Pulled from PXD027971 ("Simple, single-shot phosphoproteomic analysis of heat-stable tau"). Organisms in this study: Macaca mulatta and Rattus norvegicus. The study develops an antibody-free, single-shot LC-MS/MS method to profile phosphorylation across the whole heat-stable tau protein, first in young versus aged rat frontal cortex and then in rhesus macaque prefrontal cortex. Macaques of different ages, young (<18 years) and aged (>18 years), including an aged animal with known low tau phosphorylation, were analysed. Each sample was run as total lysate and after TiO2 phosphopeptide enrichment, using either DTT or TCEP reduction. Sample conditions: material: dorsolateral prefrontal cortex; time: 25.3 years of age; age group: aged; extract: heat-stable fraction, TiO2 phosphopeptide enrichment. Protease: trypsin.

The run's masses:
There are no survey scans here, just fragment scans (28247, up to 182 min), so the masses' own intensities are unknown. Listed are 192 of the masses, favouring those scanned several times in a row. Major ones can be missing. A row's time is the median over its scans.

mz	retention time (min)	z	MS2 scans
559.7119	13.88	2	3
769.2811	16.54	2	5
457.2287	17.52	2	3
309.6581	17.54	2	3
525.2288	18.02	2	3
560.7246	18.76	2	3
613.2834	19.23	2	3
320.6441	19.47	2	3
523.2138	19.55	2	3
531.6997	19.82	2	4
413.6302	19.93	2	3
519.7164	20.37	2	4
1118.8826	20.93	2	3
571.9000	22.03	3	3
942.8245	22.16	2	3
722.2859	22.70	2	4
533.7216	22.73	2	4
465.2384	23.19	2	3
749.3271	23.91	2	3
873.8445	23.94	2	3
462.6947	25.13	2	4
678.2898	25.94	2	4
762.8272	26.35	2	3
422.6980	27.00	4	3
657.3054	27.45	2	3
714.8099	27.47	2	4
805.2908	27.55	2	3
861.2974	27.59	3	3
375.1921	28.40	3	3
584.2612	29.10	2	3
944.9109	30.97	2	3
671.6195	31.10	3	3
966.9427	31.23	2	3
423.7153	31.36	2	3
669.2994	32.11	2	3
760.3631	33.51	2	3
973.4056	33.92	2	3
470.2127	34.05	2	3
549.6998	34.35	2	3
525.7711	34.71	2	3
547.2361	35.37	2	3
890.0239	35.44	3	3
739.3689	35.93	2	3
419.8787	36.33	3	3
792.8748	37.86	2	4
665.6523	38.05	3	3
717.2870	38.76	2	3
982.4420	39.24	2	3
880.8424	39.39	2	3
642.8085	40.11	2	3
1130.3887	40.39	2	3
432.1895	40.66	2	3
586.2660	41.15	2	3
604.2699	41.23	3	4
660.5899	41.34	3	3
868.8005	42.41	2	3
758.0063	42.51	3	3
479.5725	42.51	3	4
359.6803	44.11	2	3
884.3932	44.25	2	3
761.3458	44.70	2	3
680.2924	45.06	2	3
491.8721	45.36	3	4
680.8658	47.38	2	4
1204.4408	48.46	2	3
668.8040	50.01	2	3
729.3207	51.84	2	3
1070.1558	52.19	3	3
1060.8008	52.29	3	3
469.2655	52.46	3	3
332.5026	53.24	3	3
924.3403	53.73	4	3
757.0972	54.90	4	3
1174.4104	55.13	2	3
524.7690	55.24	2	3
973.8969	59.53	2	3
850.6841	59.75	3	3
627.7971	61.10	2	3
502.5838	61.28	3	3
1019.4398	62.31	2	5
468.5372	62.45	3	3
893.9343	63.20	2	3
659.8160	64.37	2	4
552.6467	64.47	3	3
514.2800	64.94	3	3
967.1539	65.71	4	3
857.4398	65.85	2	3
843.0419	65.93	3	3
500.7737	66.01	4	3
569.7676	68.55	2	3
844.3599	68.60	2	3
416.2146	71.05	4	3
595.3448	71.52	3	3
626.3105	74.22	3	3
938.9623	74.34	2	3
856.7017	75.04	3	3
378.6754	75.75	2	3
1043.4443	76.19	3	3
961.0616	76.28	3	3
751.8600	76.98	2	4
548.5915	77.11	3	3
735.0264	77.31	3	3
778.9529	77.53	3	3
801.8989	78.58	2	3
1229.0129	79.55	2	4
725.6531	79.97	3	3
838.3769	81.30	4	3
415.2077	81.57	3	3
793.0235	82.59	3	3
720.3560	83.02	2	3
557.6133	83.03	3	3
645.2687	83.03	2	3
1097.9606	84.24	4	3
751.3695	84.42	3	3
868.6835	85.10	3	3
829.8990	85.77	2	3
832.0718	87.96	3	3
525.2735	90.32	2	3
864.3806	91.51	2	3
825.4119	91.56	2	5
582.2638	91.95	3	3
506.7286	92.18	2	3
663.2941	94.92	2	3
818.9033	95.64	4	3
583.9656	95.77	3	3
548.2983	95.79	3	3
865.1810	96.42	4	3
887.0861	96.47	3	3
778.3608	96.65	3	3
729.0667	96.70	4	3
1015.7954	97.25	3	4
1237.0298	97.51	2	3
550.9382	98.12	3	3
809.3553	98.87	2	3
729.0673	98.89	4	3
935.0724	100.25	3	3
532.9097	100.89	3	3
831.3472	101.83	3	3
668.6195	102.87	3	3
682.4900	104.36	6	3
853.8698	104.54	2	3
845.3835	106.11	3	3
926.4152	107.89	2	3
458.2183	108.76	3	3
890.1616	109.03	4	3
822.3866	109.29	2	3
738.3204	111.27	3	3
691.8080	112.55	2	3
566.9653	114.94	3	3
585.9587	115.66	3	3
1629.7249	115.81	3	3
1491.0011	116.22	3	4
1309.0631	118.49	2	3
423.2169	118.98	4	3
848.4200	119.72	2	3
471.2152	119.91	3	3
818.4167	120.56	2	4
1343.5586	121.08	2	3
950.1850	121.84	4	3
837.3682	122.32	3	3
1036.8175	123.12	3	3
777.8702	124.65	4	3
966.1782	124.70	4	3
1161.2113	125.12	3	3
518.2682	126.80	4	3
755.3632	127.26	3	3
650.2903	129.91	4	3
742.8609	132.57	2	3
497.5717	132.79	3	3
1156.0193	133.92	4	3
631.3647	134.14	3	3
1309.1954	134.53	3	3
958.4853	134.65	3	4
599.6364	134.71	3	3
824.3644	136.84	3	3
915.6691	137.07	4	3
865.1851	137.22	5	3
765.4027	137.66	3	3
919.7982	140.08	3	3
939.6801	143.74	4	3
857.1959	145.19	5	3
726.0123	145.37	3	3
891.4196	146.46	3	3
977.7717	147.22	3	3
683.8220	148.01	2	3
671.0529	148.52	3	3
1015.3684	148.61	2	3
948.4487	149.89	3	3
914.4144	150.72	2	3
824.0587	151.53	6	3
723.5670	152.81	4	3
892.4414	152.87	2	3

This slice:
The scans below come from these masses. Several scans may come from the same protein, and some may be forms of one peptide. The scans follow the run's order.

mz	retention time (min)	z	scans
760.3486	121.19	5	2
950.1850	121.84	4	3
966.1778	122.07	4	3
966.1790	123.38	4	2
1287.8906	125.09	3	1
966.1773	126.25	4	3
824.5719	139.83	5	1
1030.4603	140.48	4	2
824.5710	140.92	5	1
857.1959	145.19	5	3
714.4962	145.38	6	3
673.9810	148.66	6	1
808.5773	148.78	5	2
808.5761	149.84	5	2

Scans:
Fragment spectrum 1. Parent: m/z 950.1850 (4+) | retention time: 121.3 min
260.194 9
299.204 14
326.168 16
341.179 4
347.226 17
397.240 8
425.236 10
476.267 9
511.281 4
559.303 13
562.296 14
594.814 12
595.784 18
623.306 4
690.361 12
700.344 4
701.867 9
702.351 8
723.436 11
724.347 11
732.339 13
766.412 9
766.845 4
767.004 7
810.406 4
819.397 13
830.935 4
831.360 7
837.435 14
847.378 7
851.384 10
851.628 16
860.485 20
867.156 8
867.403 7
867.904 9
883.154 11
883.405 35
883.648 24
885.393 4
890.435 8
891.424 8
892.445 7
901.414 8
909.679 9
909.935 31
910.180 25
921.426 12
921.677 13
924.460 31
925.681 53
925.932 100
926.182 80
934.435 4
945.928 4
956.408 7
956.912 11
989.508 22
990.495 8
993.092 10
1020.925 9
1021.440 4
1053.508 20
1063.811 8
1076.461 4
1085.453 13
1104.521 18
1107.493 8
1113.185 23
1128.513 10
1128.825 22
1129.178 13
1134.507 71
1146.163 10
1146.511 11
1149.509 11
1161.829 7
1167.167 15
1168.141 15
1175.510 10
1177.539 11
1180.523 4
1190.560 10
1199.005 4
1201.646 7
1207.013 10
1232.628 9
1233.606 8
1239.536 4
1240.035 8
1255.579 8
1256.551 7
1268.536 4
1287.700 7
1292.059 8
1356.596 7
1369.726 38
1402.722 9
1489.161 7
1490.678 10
Fragment matches:
m/z 260.194: y2 +LK
m/z 347.226: y3 +S
m/z 476.267: y4 +E
m/z 623.306: y5 +M[Oxidation]
m/z 724.347: y6 +T
m/z 837.435: y7 +L
m/z 924.460: y8 +S
m/z 1053.508: y9 +E
m/z 1190.560: y10 +H
m/z 595.784: y10^2+
m/z 732.339: y13^2+ +SGE
m/z 1167.167: y30^3+
m/z 299.204: b3 +VAK
m/z 511.281: b5 +PD
m/z 723.436: b7 +LV
m/z 860.485: b8 +H
m/z 559.303: b10^2+ +QE
m/z 594.814: b11^2+ +A
m/z 1287.700: b12 +V
m/z 1402.722: b13 +D
m/z 701.867: b13^2+
m/z 1240.035: b22^2+
m/z 989.508: y9-CH4SO
m/z 766.845: y14-H3PO4^2+
m/z 831.360: y15-H3PO4^2+
m/z 956.408: y17-H3PO4^2+
m/z 1020.925: y18-H3PO4^2+
m/z 1085.453: y19-H3PO4^2+
m/z 1149.509: y20-H3PO4^2+
m/z 1207.013: y21-H3PO4^2+
m/z 1256.551: y22-H3PO4^2+
m/z 1292.059: y23-H3PO4^2+
m/z 1356.596: y24-H3PO4^2+
m/z 1489.161: y26-H3PO4^2+
m/z 1255.579: b23-H3PO4^2+
m/z 925.681: parent-H3PO4^4+
m/z 945.928: parent-NH3^4+
m/z 326.168: int. PDL
m/z 341.179: int. KPD
m/z 425.236: int. PDLV
m/z 562.296: int. PDLVH
m/z 925.932: parent-H3PO4^4+ iso1
m/z 926.182: parent-H3PO4^4+ iso2
m/z 956.912: y17-H3PO4^2+ iso1
Call: VAKPDLVHQEAVDKEESYES[Phospho]SGEHESLTM[Oxidation]ESLK - 75%; alternatively VAKPDLVHQEAVDKEESYESS[Phospho]GEHESLTM[Oxidation]ESLK - 20%
Same sequence; the site is what is uncertain.

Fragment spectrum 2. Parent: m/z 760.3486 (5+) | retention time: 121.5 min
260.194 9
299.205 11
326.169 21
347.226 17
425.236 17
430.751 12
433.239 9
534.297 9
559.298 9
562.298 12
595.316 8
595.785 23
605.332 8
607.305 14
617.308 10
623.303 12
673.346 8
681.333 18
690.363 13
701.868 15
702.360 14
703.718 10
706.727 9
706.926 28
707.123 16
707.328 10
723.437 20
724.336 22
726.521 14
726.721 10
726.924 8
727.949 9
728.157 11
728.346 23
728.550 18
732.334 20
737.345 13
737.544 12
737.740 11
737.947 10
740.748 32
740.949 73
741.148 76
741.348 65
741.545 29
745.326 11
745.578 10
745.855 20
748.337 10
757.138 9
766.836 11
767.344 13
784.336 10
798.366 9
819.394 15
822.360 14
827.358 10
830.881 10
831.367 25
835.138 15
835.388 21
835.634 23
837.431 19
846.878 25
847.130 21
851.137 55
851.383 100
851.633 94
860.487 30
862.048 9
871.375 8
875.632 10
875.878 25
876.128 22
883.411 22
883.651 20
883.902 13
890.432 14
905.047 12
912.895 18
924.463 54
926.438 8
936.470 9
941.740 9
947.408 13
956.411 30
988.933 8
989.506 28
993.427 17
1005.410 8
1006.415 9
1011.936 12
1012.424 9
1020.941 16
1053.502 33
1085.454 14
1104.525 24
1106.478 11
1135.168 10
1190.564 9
Fragment matches:
m/z 260.194: y2 +LK
m/z 347.226: y3 +S
m/z 623.303: y5 +M[Oxidation]E
m/z 837.431: y7 +LT
m/z 924.463: y8 +S
m/z 1053.502: y9 +E
m/z 1190.564: y10 +H
m/z 595.785: y10^2+
m/z 732.334: y13^2+ +SGE
m/z 1005.410: y17^2+
m/z 299.205: b3 +VAK
m/z 723.437: b7
m/z 860.487: b8 +H
m/z 430.751: b8^2+
m/z 559.298: b10^2+ +QE
m/z 701.868: b13^2+ +AVD
m/z 707.328: y6-NH3
m/z 989.506: y9-CH4SO
m/z 766.836: y14-H3PO4^2+
m/z 831.367: y15-H3PO4^2+
m/z 912.895: y16-H3PO4^2+
m/z 956.411: y17-H3PO4^2+
m/z 1020.941: y18-H3PO4^2+
m/z 1085.454: y19-H3PO4^2+
m/z 740.748: parent-H3PO4^5+
m/z 326.169: int. PDL
m/z 425.236: int. PDLV
m/z 562.298: int. PDLVH
m/z 740.949: parent-H3PO4^5+ iso1
m/z 741.148: parent-H3PO4^5+ iso2
m/z 741.348: parent-H3PO4^5+ iso3
m/z 767.344: y14-H3PO4^2+ iso1
Call: VAKPDLVHQEAVDKEESYES[Phospho]SGEHESLTM[Oxidation]ESLK - 80%; alternatively VAKPDLVHQEAVDKEESYESS[Phospho]GEHESLTM[Oxidation]ESLK - 15%
Same sequence; the site is what is uncertain.

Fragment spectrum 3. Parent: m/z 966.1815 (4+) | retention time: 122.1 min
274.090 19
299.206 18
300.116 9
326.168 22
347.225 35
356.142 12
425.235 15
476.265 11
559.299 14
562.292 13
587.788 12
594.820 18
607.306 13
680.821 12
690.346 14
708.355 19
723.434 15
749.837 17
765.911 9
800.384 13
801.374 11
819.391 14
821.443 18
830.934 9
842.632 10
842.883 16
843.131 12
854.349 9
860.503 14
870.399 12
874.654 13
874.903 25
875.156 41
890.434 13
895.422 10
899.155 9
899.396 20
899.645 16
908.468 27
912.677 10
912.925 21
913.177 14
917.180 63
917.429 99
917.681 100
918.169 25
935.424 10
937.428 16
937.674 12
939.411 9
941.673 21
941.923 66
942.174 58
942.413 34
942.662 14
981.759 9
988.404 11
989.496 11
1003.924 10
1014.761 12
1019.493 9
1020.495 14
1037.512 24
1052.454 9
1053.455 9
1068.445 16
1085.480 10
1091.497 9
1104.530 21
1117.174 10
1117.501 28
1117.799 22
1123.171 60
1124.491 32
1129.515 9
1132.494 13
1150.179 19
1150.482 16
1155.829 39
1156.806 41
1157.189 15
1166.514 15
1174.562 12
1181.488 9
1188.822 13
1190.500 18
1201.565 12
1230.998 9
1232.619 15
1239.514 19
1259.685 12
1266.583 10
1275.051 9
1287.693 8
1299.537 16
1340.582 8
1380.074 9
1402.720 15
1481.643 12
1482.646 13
Fragment matches:
m/z 347.225: y3 +SLK
m/z 476.265: y4 +E
m/z 607.306: y5 +M
m/z 708.355: y6 +T
m/z 821.443: y7 +L
m/z 908.468: y8 +S
m/z 1037.512: y9 +E
m/z 1174.562: y10 +H
m/z 587.788: y10^2+
m/z 680.821: y12^2+ +GE
m/z 1117.799: y28^3+
m/z 299.206: b3 +VAK
m/z 723.434: b7
m/z 860.503: b8 +H
m/z 559.299: b10^2+ +QE
m/z 594.820: b11^2+ +A
m/z 1287.693: b12 +V
m/z 1402.720: b13 +D
m/z 765.911: b14^2+ +K
m/z 1124.491: b19^2+
m/z 690.346: y6-H2O
m/z 1019.493: y9-H2O
m/z 1020.495: y9-NH3
m/z 988.404: y17-H3PO4^2+
m/z 1181.488: y20-H3PO4^2+
m/z 941.673: parent-H3PO4^4+
m/z 326.168: int. PDL
m/z 425.235: int. PDLV
m/z 562.292: int. PDLVH
m/z 941.923: parent-H3PO4^4+ iso1
m/z 942.174: parent-H3PO4^4+ iso2
Call: VAKPDLVHQEAVDKEES[Phospho]YES[Phospho]SGEHESLTMESLK - 20%; alternatively VAKPDLVHQEAVDKEES[Phospho]YESS[Phospho]GEHESLTMESLK - 20%; alternatively VAKPDLVHQEAVDKEESYES[Phospho]S[Phospho]GEHESLTMESLK - 15%; alternatively VAKPDLVHQEAVDKEESY[Phospho]ESS[Phospho]GEHESLTMESLK - 10%
Same sequence; the site is what is uncertain.

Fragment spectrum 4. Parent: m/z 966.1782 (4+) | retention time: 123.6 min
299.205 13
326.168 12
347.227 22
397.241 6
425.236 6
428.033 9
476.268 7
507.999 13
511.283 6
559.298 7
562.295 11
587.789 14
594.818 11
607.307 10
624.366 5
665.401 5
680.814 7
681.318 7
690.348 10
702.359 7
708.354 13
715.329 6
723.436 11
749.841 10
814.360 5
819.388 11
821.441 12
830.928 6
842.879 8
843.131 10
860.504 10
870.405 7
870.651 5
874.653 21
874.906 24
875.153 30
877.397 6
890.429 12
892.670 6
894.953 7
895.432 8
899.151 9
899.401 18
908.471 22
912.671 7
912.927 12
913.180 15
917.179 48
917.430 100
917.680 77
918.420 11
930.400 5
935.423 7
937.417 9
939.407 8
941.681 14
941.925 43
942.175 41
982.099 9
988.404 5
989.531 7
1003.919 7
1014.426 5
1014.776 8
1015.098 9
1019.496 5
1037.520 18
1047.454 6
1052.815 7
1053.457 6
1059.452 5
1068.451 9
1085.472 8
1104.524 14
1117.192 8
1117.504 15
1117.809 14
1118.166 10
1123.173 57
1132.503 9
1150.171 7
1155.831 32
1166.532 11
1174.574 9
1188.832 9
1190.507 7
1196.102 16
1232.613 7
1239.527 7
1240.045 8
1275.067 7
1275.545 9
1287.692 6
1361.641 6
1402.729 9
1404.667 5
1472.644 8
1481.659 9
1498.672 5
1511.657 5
Fragment matches:
m/z 347.227: y3 +SLK
m/z 476.268: y4 +E
m/z 607.307: y5 +M
m/z 708.354: y6 +T
m/z 821.441: y7 +L
m/z 908.471: y8 +S
m/z 1037.520: y9 +E
m/z 1174.574: y10 +H
m/z 587.789: y10^2+
m/z 680.814: y12^2+ +GE
m/z 1117.809: y28^3+
m/z 299.205: b3 +VAK
m/z 511.283: b5 +PD
m/z 624.366: b6 +L
m/z 723.436: b7 +V
m/z 860.504: b8 +H
m/z 559.298: b10^2+ +QE
m/z 594.818: b11^2+ +A
m/z 1287.692: b12 +V
m/z 1402.729: b13 +D
m/z 894.953: b16^2+ +KEE
m/z 1014.426: b26^3+
m/z 690.348: y6-H2O
m/z 1019.496: y9-H2O
m/z 715.329: y13-H3PO4^2+
m/z 988.404: y17-H3PO4^2+
m/z 941.681: parent-H3PO4^4+
m/z 326.168: int. PDL
m/z 425.236: int. PDLV
m/z 562.295: int. PDLVH
m/z 681.318: y12^2+ iso1
m/z 941.925: parent-H3PO4^4+ iso1
m/z 942.175: parent-H3PO4^4+ iso2
Call: VAKPDLVHQEAVDKEESYES[Phospho]S[Phospho]GEHESLTMESLK - 50%; alternatively VAKPDLVHQEAVDKEES[Phospho]YESS[Phospho]GEHESLTMESLK - 20%; alternatively VAKPDLVHQEAVDKEESY[Phospho]ESS[Phospho]GEHESLTMESLK - 15%
Same sequence; the site is what is uncertain.

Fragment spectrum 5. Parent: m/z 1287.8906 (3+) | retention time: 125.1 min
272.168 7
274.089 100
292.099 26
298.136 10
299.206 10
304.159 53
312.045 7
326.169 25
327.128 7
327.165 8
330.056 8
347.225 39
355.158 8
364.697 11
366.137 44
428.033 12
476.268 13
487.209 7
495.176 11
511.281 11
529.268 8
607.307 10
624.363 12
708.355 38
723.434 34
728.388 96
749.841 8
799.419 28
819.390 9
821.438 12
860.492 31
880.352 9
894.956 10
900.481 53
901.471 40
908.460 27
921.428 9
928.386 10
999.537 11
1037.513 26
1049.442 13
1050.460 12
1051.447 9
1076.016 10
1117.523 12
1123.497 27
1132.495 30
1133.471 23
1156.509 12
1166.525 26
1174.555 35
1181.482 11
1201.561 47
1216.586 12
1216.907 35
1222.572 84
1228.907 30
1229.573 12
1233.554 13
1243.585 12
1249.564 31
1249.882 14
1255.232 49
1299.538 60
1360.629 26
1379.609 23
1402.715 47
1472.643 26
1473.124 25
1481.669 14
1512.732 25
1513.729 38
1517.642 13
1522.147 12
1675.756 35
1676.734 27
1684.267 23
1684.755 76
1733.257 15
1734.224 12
Fragment matches:
m/z 347.225: y3 +SLK
m/z 476.268: y4 +E
m/z 607.307: y5 +M
m/z 304.159: y5^2+
m/z 708.355: y6 +T
m/z 821.438: y7 +L
m/z 908.460: y8 +S
m/z 1037.513: y9 +E
m/z 1174.555: y10 +H
m/z 1360.629: y12 +GE
m/z 299.206: b3 +VAK
m/z 511.281: b5 +PD
m/z 624.363: b6 +L
m/z 723.434: b7 +V
m/z 860.492: b8 +H
m/z 1402.715: b13
m/z 894.956: b16^2+ +KEE
m/z 1181.482: y20-H3PO4^2+
m/z 1733.257: y30-H3PO4^2+
m/z 1076.016: b19-NH3^2+
m/z 1255.232: parent-H3PO4^3+
m/z 326.169: int. PDL
Call: VAKPDLVHQEAVDKEESYES[Phospho]S[Phospho]GEHESLTMESLK - 30%; alternatively VAKPDLVHQEAVDKEES[Phospho]YESS[Phospho]GEHESLTMESLK - 20%; alternatively VAKPDLVHQEAVDKEES[Phospho]YES[Phospho]SGEHESLTMESLK - 15%; alternatively VAKPDLVHQEAVDKEESY[Phospho]ESS[Phospho]GEHESLTMESLK - 10%
Same sequence; the site is what is uncertain.

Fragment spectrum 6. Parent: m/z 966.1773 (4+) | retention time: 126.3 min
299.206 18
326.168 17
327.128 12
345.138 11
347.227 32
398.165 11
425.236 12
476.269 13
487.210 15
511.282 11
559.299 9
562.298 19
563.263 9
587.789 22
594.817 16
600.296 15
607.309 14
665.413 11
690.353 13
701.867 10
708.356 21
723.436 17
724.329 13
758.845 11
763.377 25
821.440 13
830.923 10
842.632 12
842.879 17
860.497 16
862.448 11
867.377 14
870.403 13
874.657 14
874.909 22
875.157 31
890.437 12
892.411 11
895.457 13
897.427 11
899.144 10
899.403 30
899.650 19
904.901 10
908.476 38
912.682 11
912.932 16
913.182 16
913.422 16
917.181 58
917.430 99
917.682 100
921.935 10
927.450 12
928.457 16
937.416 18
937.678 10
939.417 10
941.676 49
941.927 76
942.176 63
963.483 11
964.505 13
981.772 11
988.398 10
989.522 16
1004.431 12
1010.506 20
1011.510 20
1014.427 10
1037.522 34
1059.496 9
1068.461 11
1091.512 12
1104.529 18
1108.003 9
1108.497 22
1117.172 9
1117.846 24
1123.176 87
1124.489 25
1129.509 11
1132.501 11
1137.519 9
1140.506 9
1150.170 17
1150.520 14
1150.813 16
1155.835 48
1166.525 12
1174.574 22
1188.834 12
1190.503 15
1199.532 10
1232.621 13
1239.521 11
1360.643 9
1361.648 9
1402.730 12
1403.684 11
Fragment matches:
m/z 347.227: y3 +SLK
m/z 476.269: y4 +E
m/z 607.309: y5 +M
m/z 708.356: y6 +T
m/z 821.440: y7 +L
m/z 908.476: y8 +S
m/z 1037.522: y9 +E
m/z 1174.574: y10 +H
m/z 587.789: y10^2+
m/z 1360.643: y12 +GE
m/z 724.329: y13^2+ +S
m/z 299.206: b3 +VAK
m/z 511.282: b5 +PD
m/z 723.436: b7 +LV
m/z 860.497: b8 +H
m/z 559.299: b10^2+ +QE
m/z 594.817: b11^2+ +A
m/z 1402.730: b13 +VD
m/z 701.867: b13^2+
m/z 1014.427: b26^3+
m/z 690.353: y6-H2O
m/z 758.845: y14-H3PO4^2+
m/z 904.901: y16-H3PO4^2+
m/z 988.398: y17-H3PO4^2+
m/z 941.676: parent-H3PO4^4+
m/z 326.168: int. PDL
m/z 425.236: int. PDLV
m/z 562.298: int. PDLVH
m/z 941.927: parent-H3PO4^4+ iso1
m/z 942.176: parent-H3PO4^4+ iso2
m/z 1361.648: y12 iso1
Call: VAKPDLVHQEAVDKEES[Phospho]YES[Phospho]SGEHESLTMESLK - 65%; alternatively VAKPDLVHQEAVDKEES[Phospho]YESS[Phospho]GEHESLTMESLK - 30%
Same sequence; the site is what is uncertain.

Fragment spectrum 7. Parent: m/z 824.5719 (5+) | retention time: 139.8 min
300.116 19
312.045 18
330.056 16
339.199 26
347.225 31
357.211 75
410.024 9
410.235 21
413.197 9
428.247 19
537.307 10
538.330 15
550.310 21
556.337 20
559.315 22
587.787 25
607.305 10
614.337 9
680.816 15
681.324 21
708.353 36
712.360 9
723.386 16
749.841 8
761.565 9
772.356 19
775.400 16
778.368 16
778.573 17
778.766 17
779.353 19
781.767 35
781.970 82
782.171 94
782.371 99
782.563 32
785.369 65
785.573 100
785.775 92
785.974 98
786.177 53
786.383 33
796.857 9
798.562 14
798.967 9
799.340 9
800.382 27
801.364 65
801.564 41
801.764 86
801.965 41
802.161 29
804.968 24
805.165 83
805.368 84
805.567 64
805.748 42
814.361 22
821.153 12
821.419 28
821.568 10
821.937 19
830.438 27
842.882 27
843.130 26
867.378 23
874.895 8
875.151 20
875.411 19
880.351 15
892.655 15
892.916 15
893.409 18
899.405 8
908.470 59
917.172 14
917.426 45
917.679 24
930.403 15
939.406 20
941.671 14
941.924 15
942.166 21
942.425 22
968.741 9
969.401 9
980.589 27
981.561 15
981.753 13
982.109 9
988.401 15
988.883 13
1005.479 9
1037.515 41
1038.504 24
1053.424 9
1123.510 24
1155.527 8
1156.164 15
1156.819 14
Fragment matches:
m/z 347.225: y3 +SLK
m/z 607.305: y5 +ME
m/z 708.353: y6 +T
m/z 908.470: y8 +SL
m/z 1037.515: y9 +E
m/z 587.787: y10^2+ +H
m/z 680.816: y12^2+ +GE
m/z 1156.164: y29^3+
m/z 357.211: b3 +EKV
m/z 428.247: b4 +A
m/z 556.337: b5 +K
m/z 980.589: b9
m/z 559.315: b10^2+ +H
m/z 723.386: b13^2+ +QEA
m/z 830.438: b15^2+ +VD
m/z 939.406: b24^3+
m/z 988.401: y17-H3PO4^2+
m/z 339.199: b3-H2O
m/z 410.235: b4-H2O
m/z 538.330: b5-H2O
m/z 550.310: b10-H2O^2+
m/z 614.337: b11-H2O^2+
m/z 821.419: b15-H2O^2+
m/z 821.937: b15-NH3^2+
m/z 804.968: parent-H3PO4^5+
m/z 821.153: parent-NH3^5+
m/z 805.165: parent-H3PO4^5+ iso1
m/z 805.368: parent-H3PO4^5+ iso2
m/z 805.567: parent-H3PO4^5+ iso3
Call: EKVAKPDLVHQEAVDKEES[Phospho]YES[Phospho]SGEHESLTMESLK - 30%; alternatively EKVAKPDLVHQEAVDKEES[Phospho]YESS[Phospho]GEHESLTMESLK - 20%; alternatively EKVAKPDLVHQEAVDKEESYES[Phospho]S[Phospho]GEHESLTMESLK - 15%; alternatively EKVAKPDLVHQEAVDKEES[Phospho]Y[Phospho]ESSGEHESLTMESLK - 15%
Same sequence; the site is what is uncertain.

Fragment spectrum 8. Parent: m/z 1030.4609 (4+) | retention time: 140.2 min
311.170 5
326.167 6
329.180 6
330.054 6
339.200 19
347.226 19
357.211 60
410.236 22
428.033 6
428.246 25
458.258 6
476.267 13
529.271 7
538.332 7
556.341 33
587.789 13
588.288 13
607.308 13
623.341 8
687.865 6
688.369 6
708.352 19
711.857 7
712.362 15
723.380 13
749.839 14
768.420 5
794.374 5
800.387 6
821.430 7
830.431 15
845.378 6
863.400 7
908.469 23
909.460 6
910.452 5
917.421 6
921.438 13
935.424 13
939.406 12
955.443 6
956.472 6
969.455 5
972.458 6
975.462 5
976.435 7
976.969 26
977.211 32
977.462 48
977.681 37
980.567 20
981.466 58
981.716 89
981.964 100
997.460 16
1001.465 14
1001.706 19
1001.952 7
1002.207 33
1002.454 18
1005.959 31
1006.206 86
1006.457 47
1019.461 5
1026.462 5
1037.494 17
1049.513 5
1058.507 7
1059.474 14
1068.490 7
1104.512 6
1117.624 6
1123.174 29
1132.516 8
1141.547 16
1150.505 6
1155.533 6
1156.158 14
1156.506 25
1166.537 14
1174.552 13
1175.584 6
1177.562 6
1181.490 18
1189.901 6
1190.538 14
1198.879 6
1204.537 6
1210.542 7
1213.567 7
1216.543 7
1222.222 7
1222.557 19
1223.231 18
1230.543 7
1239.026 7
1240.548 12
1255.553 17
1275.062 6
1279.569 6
Fragment matches:
m/z 347.226: y3 +SLK
m/z 476.267: y4 +E
m/z 607.308: y5 +M
m/z 708.352: y6 +T
m/z 821.430: y7 +L
m/z 908.469: y8 +S
m/z 1037.494: y9 +E
m/z 1174.552: y10 +H
m/z 587.789: y10^2+
m/z 357.211: b3 +EKV
m/z 428.246: b4 +A
m/z 556.341: b5 +K
m/z 768.420: b7 +PD
m/z 980.567: b9 +LV
m/z 1117.624: b10 +H
m/z 623.341: b11^2+ +Q
m/z 687.865: b12^2+ +E
m/z 723.380: b13^2+ +A
m/z 830.431: b15^2+ +VD
m/z 939.406: b24^3+
m/z 458.258: y4-H2O
m/z 1181.490: y20-H3PO4^2+
m/z 339.200: b3-H2O
m/z 410.236: b4-H2O
m/z 538.332: b5-H2O
m/z 1005.959: parent-H3PO4^4+
m/z 326.167: int. PDL
m/z 588.288: y10^2+ iso1
m/z 688.369: b12^2+ iso1
m/z 1006.206: parent-H3PO4^4+ iso1
m/z 1006.457: parent-H3PO4^4+ iso2
Call: EKVAKPDLVHQEAVDKEES[Phospho]YES[Phospho]SGEHESLTMESLK - 25%; alternatively EKVAKPDLVHQEAVDKEESYES[Phospho]S[Phospho]GEHESLTMESLK - 20%; alternatively EKVAKPDLVHQEAVDKEES[Phospho]YESS[Phospho]GEHESLTMESLK - 15%; alternatively EKVAKPDLVHQEAVDKEES[Phospho]Y[Phospho]ESSGEHESLTMESLK - 15%
Same sequence; the site is what is uncertain.

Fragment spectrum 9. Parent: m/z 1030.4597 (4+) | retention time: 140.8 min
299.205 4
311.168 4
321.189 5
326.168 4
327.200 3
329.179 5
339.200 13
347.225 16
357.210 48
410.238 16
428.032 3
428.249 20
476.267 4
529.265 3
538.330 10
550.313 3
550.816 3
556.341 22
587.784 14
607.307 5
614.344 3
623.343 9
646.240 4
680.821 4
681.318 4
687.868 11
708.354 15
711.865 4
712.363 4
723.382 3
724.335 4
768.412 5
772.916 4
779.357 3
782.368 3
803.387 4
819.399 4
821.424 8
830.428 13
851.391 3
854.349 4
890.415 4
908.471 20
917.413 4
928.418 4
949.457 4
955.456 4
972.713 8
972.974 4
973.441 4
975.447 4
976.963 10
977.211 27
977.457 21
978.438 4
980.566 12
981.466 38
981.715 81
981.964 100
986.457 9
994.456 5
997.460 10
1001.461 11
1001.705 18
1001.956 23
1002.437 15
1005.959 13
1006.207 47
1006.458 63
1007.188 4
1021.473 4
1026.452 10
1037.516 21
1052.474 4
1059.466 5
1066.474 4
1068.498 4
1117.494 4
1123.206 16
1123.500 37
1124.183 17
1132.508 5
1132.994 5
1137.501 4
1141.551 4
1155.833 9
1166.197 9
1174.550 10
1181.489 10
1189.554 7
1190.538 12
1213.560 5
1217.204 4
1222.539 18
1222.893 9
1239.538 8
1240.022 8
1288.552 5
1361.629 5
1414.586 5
Fragment matches:
m/z 347.225: y3 +SLK
m/z 476.267: y4 +E
m/z 607.307: y5 +M
m/z 708.354: y6 +T
m/z 908.471: y8 +SL
m/z 1037.516: y9 +E
m/z 1174.550: y10 +H
m/z 587.784: y10^2+
m/z 680.821: y12^2+ +GE
m/z 724.335: y13^2+ +S
m/z 357.210: b3 +EKV
m/z 428.249: b4 +A
m/z 556.341: b5 +K
m/z 327.200: b6^2+ +P
m/z 768.412: b7 +D
m/z 980.566: b9 +LV
m/z 623.343: b11^2+ +HQ
m/z 687.868: b12^2+ +E
m/z 723.382: b13^2+ +A
m/z 772.916: b14^2+ +V
m/z 830.428: b15^2+ +D
m/z 1181.489: y20-H3PO4^2+
m/z 1288.552: y22-H3PO4^2+
m/z 339.200: b3-H2O
m/z 410.238: b4-H2O
m/z 538.330: b5-H2O
m/z 550.313: b10-H2O^2+
m/z 614.344: b11-H2O^2+
m/z 821.424: b15-H2O^2+
m/z 1005.959: parent-H3PO4^4+
m/z 299.205: int. KVA
m/z 326.168: int. PDL
m/z 550.816: b10-H2O^2+ iso1
m/z 681.318: y12^2+ iso1
m/z 1006.207: parent-H3PO4^4+ iso1
m/z 1006.458: parent-H3PO4^4+ iso2
Call: EKVAKPDLVHQEAVDKEES[Phospho]YES[Phospho]SGEHESLTMESLK - 40%; alternatively EKVAKPDLVHQEAVDKEESY[Phospho]ES[Phospho]SGEHESLTMESLK - 25%; alternatively EKVAKPDLVHQEAVDKEES[Phospho]Y[Phospho]ESSGEHESLTMESLK - 20%; alternatively EKVAKPDLVHQEAVDKEESYES[Phospho]S[Phospho]GEHESLTMESLK - 5%
Same sequence; the site is what is uncertain.

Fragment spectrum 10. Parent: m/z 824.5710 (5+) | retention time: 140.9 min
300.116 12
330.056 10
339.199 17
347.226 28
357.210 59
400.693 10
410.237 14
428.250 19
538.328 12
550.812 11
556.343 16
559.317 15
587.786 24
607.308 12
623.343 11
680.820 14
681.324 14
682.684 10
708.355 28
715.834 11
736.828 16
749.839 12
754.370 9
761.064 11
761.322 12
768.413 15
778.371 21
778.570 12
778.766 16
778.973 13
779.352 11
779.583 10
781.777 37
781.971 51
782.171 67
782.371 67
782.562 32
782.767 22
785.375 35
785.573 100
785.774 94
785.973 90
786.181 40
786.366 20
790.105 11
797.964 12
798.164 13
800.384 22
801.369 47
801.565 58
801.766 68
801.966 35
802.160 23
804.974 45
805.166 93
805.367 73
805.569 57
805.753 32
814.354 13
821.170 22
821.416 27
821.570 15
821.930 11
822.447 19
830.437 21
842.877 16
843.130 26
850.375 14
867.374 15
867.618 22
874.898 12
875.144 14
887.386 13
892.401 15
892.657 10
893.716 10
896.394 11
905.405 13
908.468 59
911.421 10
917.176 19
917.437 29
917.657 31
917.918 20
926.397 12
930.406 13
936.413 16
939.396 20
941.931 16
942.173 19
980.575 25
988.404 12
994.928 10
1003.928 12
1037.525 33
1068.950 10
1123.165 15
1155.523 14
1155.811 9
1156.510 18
Fragment matches:
m/z 347.226: y3 +SLK
m/z 607.308: y5 +ME
m/z 708.355: y6 +T
m/z 908.468: y8 +SL
m/z 1037.525: y9 +E
m/z 587.786: y10^2+ +H
m/z 680.820: y12^2+ +GE
m/z 357.210: b3 +EKV
m/z 428.250: b4 +A
m/z 556.343: b5 +K
m/z 768.413: b7 +PD
m/z 980.575: b9 +LV
m/z 559.317: b10^2+ +H
m/z 623.343: b11^2+ +Q
m/z 830.437: b15^2+
m/z 682.684: b18^3+ +KEE
m/z 939.396: b24^3+
m/z 715.834: y13-NH3^2+
m/z 988.404: y17-H3PO4^2+
m/z 339.199: b3-H2O
m/z 410.237: b4-H2O
m/z 538.328: b5-H2O
m/z 550.812: b10-NH3^2+
m/z 821.416: b15-H2O^2+
m/z 821.930: b15-NH3^2+
m/z 804.974: parent-H3PO4^5+
m/z 821.170: parent-NH3^5+
m/z 681.324: y12^2+ iso1
Call: EKVAKPDLVHQEAVDKEES[Phospho]YES[Phospho]SGEHESLTMESLK - 30%; alternatively EKVAKPDLVHQEAVDKEES[Phospho]YESS[Phospho]GEHESLTMESLK - 20%; alternatively EKVAKPDLVHQEAVDKEESYES[Phospho]S[Phospho]GEHESLTMESLK - 15%; alternatively EKVAKPDLVHQEAVDKEES[Phospho]Y[Phospho]ESSGEHESLTMESLK - 15%
Same sequence; the site is what is uncertain.

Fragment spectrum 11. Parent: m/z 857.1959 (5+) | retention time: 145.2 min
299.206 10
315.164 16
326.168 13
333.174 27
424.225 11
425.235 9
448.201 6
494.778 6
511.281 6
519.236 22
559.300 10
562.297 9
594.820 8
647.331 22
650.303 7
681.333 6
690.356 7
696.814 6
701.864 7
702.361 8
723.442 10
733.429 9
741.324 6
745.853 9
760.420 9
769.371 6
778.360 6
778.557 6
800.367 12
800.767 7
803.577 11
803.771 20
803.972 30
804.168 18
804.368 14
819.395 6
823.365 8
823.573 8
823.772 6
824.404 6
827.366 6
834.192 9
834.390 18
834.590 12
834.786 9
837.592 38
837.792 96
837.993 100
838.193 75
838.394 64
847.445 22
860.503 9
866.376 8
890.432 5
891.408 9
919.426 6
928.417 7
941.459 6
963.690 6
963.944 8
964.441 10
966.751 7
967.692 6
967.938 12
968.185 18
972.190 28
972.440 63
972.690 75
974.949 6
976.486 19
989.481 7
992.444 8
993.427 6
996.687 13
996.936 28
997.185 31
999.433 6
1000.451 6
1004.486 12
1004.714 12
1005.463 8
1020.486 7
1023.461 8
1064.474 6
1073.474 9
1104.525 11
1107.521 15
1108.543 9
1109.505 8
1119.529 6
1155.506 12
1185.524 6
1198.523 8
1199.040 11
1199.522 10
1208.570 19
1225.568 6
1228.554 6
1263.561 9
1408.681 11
Fragment matches:
m/z 333.174: y3 +EGK
m/z 448.201: y4 +D
m/z 519.236: y5 +A
m/z 647.331: y6 +K
m/z 760.420: y7 +L
m/z 847.445: y8 +S
m/z 424.225: y8^2+
m/z 976.486: y9 +E
m/z 326.168: y9^3+
m/z 1107.521: y10 +M
m/z 1208.570: y11 +T
m/z 1408.681: y13 +SL
m/z 769.371: y14^2+ +E
m/z 299.206: b3 +VAK
m/z 511.281: b5 +PD
m/z 723.442: b7 +LV
m/z 860.503: b8 +H
m/z 494.778: b9^2+ +Q
m/z 559.300: b10^2+ +E
m/z 594.820: b11^2+ +A
m/z 701.864: b13^2+ +VD
m/z 315.164: y3-H2O
m/z 1073.474: y20-H3PO4^2+
m/z 1198.523: y22-H3PO4^2+
m/z 837.592: parent-H3PO4^5+
m/z 425.235: int. PDLV
m/z 562.297: int. PDLVH
m/z 690.356: int. PDLVHQ
m/z 702.361: b13^2+ iso1
m/z 837.792: parent-H3PO4^5+ iso1
m/z 837.993: parent-H3PO4^5+ iso2
m/z 838.193: parent-H3PO4^5+ iso3
Call: VAKPDLVHQEAVDKEESYES[Phospho]SGEHESLTMESLKADEGK - 45%; alternatively VAKPDLVHQEAVDKEESYESS[Phospho]GEHESLTMESLKADEGK - 35%; alternatively VAKPDLVHQEAVDKEES[Phospho]YESSGEHESLTMESLKADEGK - 10%
Same sequence; the site is what is uncertain.

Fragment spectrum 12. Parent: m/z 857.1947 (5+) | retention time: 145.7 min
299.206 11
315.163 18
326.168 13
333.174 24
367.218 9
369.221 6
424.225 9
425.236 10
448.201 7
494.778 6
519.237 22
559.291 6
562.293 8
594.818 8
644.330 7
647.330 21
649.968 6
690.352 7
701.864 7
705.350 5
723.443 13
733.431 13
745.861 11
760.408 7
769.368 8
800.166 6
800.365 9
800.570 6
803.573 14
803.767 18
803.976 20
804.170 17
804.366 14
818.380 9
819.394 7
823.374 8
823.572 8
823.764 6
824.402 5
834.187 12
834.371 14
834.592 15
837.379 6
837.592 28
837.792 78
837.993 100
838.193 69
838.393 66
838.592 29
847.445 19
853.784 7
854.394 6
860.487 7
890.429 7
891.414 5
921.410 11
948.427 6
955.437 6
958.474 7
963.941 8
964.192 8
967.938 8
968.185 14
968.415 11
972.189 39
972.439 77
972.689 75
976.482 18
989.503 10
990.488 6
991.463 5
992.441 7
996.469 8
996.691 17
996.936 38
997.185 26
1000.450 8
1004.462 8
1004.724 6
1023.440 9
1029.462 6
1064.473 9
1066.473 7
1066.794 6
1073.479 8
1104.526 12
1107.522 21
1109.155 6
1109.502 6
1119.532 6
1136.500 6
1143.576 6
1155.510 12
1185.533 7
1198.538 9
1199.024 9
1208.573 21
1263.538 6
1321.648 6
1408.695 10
Fragment matches:
m/z 333.174: y3 +EGK
m/z 448.201: y4 +D
m/z 519.237: y5 +A
m/z 647.330: y6 +K
m/z 760.408: y7 +L
m/z 847.445: y8 +S
m/z 424.225: y8^2+
m/z 976.482: y9 +E
m/z 326.168: y9^3+
m/z 1107.522: y10 +M
m/z 1208.573: y11 +T
m/z 1321.648: y12 +L
m/z 1408.695: y13 +S
m/z 769.368: y14^2+ +E
m/z 649.968: y18^3+
m/z 299.206: b3 +VAK
m/z 723.443: b7
m/z 860.487: b8 +H
m/z 494.778: b9^2+ +Q
m/z 559.291: b10^2+ +E
m/z 594.818: b11^2+ +A
m/z 701.864: b13^2+ +VD
m/z 315.163: y3-H2O
m/z 958.474: y9-H2O
m/z 1073.479: y20-H3PO4^2+
m/z 1198.538: y22-H3PO4^2+
m/z 837.592: parent-H3PO4^5+
m/z 853.784: parent-NH3^5+
m/z 425.236: int. PDLV
m/z 562.293: int. PDLVH
m/z 690.352: int. PDLVHQ
m/z 837.792: parent-H3PO4^5+ iso1
m/z 837.993: parent-H3PO4^5+ iso2
m/z 838.193: parent-H3PO4^5+ iso3
Call: VAKPDLVHQEAVDKEESYES[Phospho]SGEHESLTMESLKADEGK - 40%; alternatively VAKPDLVHQEAVDKEESYESS[Phospho]GEHESLTMESLKADEGK - 30%; alternatively VAKPDLVHQEAVDKEES[Phospho]YESSGEHESLTMESLKADEGK - 15%; alternatively VAKPDLVHQEAVDKEESY[Phospho]ESSGEHESLTMESLKADEGK - 15%
Same sequence; the site is what is uncertain.

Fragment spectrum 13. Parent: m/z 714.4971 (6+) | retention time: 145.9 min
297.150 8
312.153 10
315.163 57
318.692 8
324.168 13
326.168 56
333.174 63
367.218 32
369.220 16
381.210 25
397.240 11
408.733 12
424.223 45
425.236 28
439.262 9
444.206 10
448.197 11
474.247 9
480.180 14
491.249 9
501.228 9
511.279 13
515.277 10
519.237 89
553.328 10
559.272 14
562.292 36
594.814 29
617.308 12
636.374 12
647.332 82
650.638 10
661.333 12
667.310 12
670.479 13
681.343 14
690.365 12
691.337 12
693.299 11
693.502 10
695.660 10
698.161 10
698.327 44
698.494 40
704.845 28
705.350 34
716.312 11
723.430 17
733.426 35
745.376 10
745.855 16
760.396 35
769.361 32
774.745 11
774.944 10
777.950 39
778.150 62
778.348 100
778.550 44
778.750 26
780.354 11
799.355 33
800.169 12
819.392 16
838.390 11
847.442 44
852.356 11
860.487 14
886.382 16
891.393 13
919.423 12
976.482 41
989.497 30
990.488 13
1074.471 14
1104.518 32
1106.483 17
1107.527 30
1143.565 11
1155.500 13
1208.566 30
Fragment matches:
m/z 333.174: y3 +EGK
m/z 448.197: y4 +D
m/z 519.237: y5 +A
m/z 647.332: y6 +K
m/z 324.168: y6^2+
m/z 847.442: y8 +SL
m/z 424.223: y8^2+
m/z 976.482: y9 +E
m/z 326.168: y9^3+
m/z 1107.527: y10 +M
m/z 1208.566: y11 +T
m/z 661.333: y12^2+ +L
m/z 704.845: y13^2+ +S
m/z 769.361: y14^2+ +E
m/z 511.279: b5
m/z 723.430: b7 +LV
m/z 860.487: b8 +H
m/z 594.814: b11^2+ +QEA
m/z 315.163: y3-H2O
m/z 501.228: y5-H2O
m/z 1155.500: y21-NH3^2+
m/z 698.161: parent-H3PO4^6+
m/z 425.236: int. PDLV
m/z 444.206: int. KADE
m/z 562.292: int. PDLVH
m/z 698.327: parent-H3PO4^6+ iso1
m/z 698.494: parent-H3PO4^6+ iso2
m/z 705.350: y13^2+ iso1
Call: VAKPDLVHQEAVDKEES[Phospho]YESSGEHESLTMESLKADEGK - 30%; alternatively VAKPDLVHQEAVDKEESYES[Phospho]SGEHESLTMESLKADEGK - 25%; alternatively VAKPDLVHQEAVDKEESYESS[Phospho]GEHESLTMESLKADEGK - 20%; alternatively VAKPDLVHQEAVDKEESY[Phospho]ESSGEHESLTMESLKADEGK - 5%
Same sequence; the site is what is uncertain.

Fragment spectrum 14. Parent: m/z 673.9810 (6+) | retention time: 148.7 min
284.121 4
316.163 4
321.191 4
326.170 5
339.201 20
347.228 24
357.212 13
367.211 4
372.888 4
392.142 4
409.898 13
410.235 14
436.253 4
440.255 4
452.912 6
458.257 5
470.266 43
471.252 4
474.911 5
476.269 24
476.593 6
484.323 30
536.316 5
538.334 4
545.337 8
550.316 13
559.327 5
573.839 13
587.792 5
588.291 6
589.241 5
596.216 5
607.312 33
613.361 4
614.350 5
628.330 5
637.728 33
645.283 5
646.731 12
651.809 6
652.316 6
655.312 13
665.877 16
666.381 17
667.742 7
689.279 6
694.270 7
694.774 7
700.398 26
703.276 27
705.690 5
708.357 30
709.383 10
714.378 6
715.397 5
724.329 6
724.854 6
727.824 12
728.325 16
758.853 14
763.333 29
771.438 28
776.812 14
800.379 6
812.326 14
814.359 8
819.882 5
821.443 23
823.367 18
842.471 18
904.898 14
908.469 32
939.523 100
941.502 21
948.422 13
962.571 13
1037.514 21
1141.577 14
Fragment matches:
m/z 347.228: y3 +SLK
m/z 476.269: y4 +E
m/z 607.312: y5 +M
m/z 708.357: y6 +T
m/z 821.443: y7 +L
m/z 908.469: y8 +S
m/z 1037.514: y9 +E
m/z 587.792: y10^2+ +H
m/z 652.316: y11^2+ +E
m/z 724.329: y13^2+ +SG
m/z 357.212: b3 +EKV
m/z 559.327: b10^2+
m/z 458.257: y4-H2O
m/z 758.853: y14-H3PO4^2+
m/z 823.367: y15-H3PO4^2+
m/z 904.898: y16-H3PO4^2+
m/z 948.422: y17-H3PO4^2+
m/z 339.201: b3-H2O
m/z 410.235: b4-H2O
m/z 538.334: b5-H2O
m/z 962.571: b9-H2O
m/z 550.316: b10-H2O^2+
m/z 614.350: b11-H2O^2+
m/z 714.378: b13-H2O^2+
m/z 326.170: int. PDL
m/z 588.291: y10^2+ iso1
Call: EKVAKPDLVHQEAVDKEESYES[Phospho]SGEHESLTMESLK - 65%; alternatively EKVAKPDLVHQEAVDKEESYESS[Phospho]GEHESLTMESLK - 20%
Same sequence; the site is what is uncertain.

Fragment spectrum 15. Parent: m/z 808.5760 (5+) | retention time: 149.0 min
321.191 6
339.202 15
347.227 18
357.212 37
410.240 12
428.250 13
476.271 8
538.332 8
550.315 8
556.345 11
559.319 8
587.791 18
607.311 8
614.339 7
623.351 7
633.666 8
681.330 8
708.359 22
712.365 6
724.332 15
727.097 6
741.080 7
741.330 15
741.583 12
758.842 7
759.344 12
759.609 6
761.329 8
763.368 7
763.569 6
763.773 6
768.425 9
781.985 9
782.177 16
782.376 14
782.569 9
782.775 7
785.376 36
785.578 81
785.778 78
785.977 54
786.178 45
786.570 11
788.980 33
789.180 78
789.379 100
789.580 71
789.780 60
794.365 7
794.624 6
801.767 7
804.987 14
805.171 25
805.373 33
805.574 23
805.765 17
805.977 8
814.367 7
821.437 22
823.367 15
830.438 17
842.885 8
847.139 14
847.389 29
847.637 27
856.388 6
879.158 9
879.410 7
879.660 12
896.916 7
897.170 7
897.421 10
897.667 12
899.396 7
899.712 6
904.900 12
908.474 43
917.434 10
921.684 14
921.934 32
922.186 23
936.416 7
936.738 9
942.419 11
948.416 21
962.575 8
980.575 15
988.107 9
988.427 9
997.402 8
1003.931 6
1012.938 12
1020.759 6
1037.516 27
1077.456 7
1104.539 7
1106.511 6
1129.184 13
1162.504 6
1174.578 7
Fragment matches:
m/z 347.227: y3 +SLK
m/z 476.271: y4 +E
m/z 607.311: y5 +M
m/z 708.359: y6 +T
m/z 821.437: y7 +L
m/z 908.474: y8 +S
m/z 1037.516: y9 +E
m/z 1174.578: y10 +H
m/z 587.791: y10^2+
m/z 724.332: y13^2+ +SGE
m/z 997.402: y17^2+
m/z 357.212: b3 +EKV
m/z 428.250: b4 +A
m/z 556.345: b5 +K
m/z 768.425: b7 +PD
m/z 980.575: b9 +LV
m/z 559.319: b10^2+ +H
m/z 623.351: b11^2+ +Q
m/z 830.438: b15^2+
m/z 823.367: y15-H3PO4^2+
m/z 904.900: y16-H3PO4^2+
m/z 948.416: y17-H3PO4^2+
m/z 1012.938: y18-H3PO4^2+
m/z 1077.456: y19-H3PO4^2+
m/z 339.202: b3-H2O
m/z 410.240: b4-H2O
m/z 538.332: b5-H2O
m/z 550.315: b10-H2O^2+
m/z 614.339: b11-H2O^2+
m/z 788.980: parent-H3PO4^5+
m/z 805.171: parent-NH3^5+
m/z 789.180: parent-H3PO4^5+ iso1
m/z 789.379: parent-H3PO4^5+ iso2
m/z 789.580: parent-H3PO4^5+ iso3
m/z 805.373: parent-NH3^5+ iso1
m/z 805.574: parent-NH3^5+ iso2
Call: EKVAKPDLVHQEAVDKEESYES[Phospho]SGEHESLTMESLK - 80%; alternatively EKVAKPDLVHQEAVDKEESYESS[Phospho]GEHESLTMESLK - 20%
Same sequence; the site is what is uncertain.

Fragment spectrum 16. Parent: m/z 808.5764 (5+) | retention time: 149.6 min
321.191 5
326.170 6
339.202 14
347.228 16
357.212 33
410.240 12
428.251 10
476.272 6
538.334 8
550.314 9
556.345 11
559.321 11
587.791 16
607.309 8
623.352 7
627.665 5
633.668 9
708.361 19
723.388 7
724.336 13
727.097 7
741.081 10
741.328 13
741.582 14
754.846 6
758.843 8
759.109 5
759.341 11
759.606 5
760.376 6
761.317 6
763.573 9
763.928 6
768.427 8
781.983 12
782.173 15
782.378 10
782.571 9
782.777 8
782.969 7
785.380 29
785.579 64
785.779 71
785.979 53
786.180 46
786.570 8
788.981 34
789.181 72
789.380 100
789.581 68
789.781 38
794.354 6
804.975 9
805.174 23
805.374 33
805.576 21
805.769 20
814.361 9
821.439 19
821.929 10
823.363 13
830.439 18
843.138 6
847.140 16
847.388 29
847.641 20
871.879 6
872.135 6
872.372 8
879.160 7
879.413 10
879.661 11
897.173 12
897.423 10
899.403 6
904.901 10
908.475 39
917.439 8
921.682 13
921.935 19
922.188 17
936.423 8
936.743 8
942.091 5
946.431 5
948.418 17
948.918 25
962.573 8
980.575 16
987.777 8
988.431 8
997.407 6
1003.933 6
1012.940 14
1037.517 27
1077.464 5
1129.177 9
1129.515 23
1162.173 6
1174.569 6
Fragment matches:
m/z 347.228: y3 +SLK
m/z 476.272: y4 +E
m/z 607.309: y5 +M
m/z 708.361: y6 +T
m/z 821.439: y7 +L
m/z 908.475: y8 +S
m/z 1037.517: y9 +E
m/z 1174.569: y10 +H
m/z 587.791: y10^2+
m/z 724.336: y13^2+ +SGE
m/z 997.407: y17^2+
m/z 357.212: b3 +EKV
m/z 428.251: b4 +A
m/z 556.345: b5 +K
m/z 768.427: b7 +PD
m/z 980.575: b9 +LV
m/z 559.321: b10^2+ +H
m/z 623.352: b11^2+ +Q
m/z 723.388: b13^2+ +EA
m/z 830.439: b15^2+ +VD
m/z 758.843: y14-H3PO4^2+
m/z 823.363: y15-H3PO4^2+
m/z 904.901: y16-H3PO4^2+
m/z 948.418: y17-H3PO4^2+
m/z 1012.940: y18-H3PO4^2+
m/z 1077.464: y19-H3PO4^2+
m/z 339.202: b3-H2O
m/z 410.240: b4-H2O
m/z 538.334: b5-H2O
m/z 962.573: b9-H2O
m/z 550.314: b10-H2O^2+
m/z 763.928: b14-H2O^2+
m/z 821.929: b15-NH3^2+
m/z 788.981: parent-H3PO4^5+
m/z 804.975: parent-H2O^5+
m/z 805.174: parent-NH3^5+
m/z 326.170: int. PDL
m/z 759.341: y14-H3PO4^2+ iso1
m/z 789.181: parent-H3PO4^5+ iso1
m/z 789.380: parent-H3PO4^5+ iso2
m/z 789.581: parent-H3PO4^5+ iso3
m/z 805.374: parent-NH3^5+ iso1
m/z 805.576: parent-NH3^5+ iso2
m/z 805.769: parent-NH3^5+ iso3
m/z 948.918: y17-H3PO4^2+ iso1
Call: EKVAKPDLVHQEAVDKEESYES[Phospho]SGEHESLTMESLK - 85%; alternatively EKVAKPDLVHQEAVDKEESYESS[Phospho]GEHESLTMESLK - 10%
Same sequence; the site is what is uncertain.

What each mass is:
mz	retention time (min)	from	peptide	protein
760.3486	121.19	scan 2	VAKPDLVHQEAVDKEESYES[Phospho]SGEHESLTM[Oxidation]ESLK (site uncertain)	Microtubule-associated protein (G7N8T0)
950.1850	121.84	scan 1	VAKPDLVHQEAVDKEESYES[Phospho]SGEHESLTM[Oxidation]ESLK (site uncertain)	Microtubule-associated protein (G7N8T0)
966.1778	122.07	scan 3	VAKPDLVHQEAVDKEES[Phospho]YES[Phospho]SGEHESLTMESLK (only a guess)	Microtubule-associated protein (G7N8T0), if the peptide is right
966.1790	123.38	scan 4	VAKPDLVHQEAVDKEESYES[Phospho]S[Phospho]GEHESLTMESLK (site uncertain)	Microtubule-associated protein (G7N8T0)
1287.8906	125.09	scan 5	VAKPDLVHQEAVDKEESYES[Phospho]S[Phospho]GEHESLTMESLK (only a guess)	Microtubule-associated protein (G7N8T0), if the peptide is right
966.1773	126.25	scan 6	VAKPDLVHQEAVDKEES[Phospho]YES[Phospho]SGEHESLTMESLK (site uncertain)	Microtubule-associated protein (G7N8T0)
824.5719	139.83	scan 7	EKVAKPDLVHQEAVDKEES[Phospho]YES[Phospho]SGEHESLTMESLK (only a guess)	Microtubule-associated protein (G7N8T0), if the peptide is right
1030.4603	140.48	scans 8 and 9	EKVAKPDLVHQEAVDKEES[Phospho]YES[Phospho]SGEHESLTMESLK (site uncertain)	Microtubule-associated protein (G7N8T0)
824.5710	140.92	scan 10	EKVAKPDLVHQEAVDKEES[Phospho]YES[Phospho]SGEHESLTMESLK (only a guess)	Microtubule-associated protein (G7N8T0), if the peptide is right
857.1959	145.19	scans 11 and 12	VAKPDLVHQEAVDKEESYES[Phospho]SGEHESLTMESLKADEGK (site uncertain)	Microtubule-associated protein (G7N8T0)
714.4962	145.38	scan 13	VAKPDLVHQEAVDKEES[Phospho]YESSGEHESLTMESLKADEGK (site uncertain)	Microtubule-associated protein (G7N8T0)
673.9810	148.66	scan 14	EKVAKPDLVHQEAVDKEESYES[Phospho]SGEHESLTMESLK (site uncertain)	Microtubule-associated protein (G7N8T0)
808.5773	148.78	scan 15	EKVAKPDLVHQEAVDKEESYES[Phospho]SGEHESLTMESLK (site uncertain)	Microtubule-associated protein (G7N8T0)
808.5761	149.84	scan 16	EKVAKPDLVHQEAVDKEESYES[Phospho]SGEHESLTMESLK (site uncertain)	Microtubule-associated protein (G7N8T0)

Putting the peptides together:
- Scans 1, 2, 4, 6, 9, 11, 12, 13, 14, 15 and 16: 3 peptides of Microtubule-associated protein (EGK_04746, G7N8T0). These scans cover residues 1112-1151 of its 1827 residues. Scans 3, 5, 7, 8 and 10 may belong here too.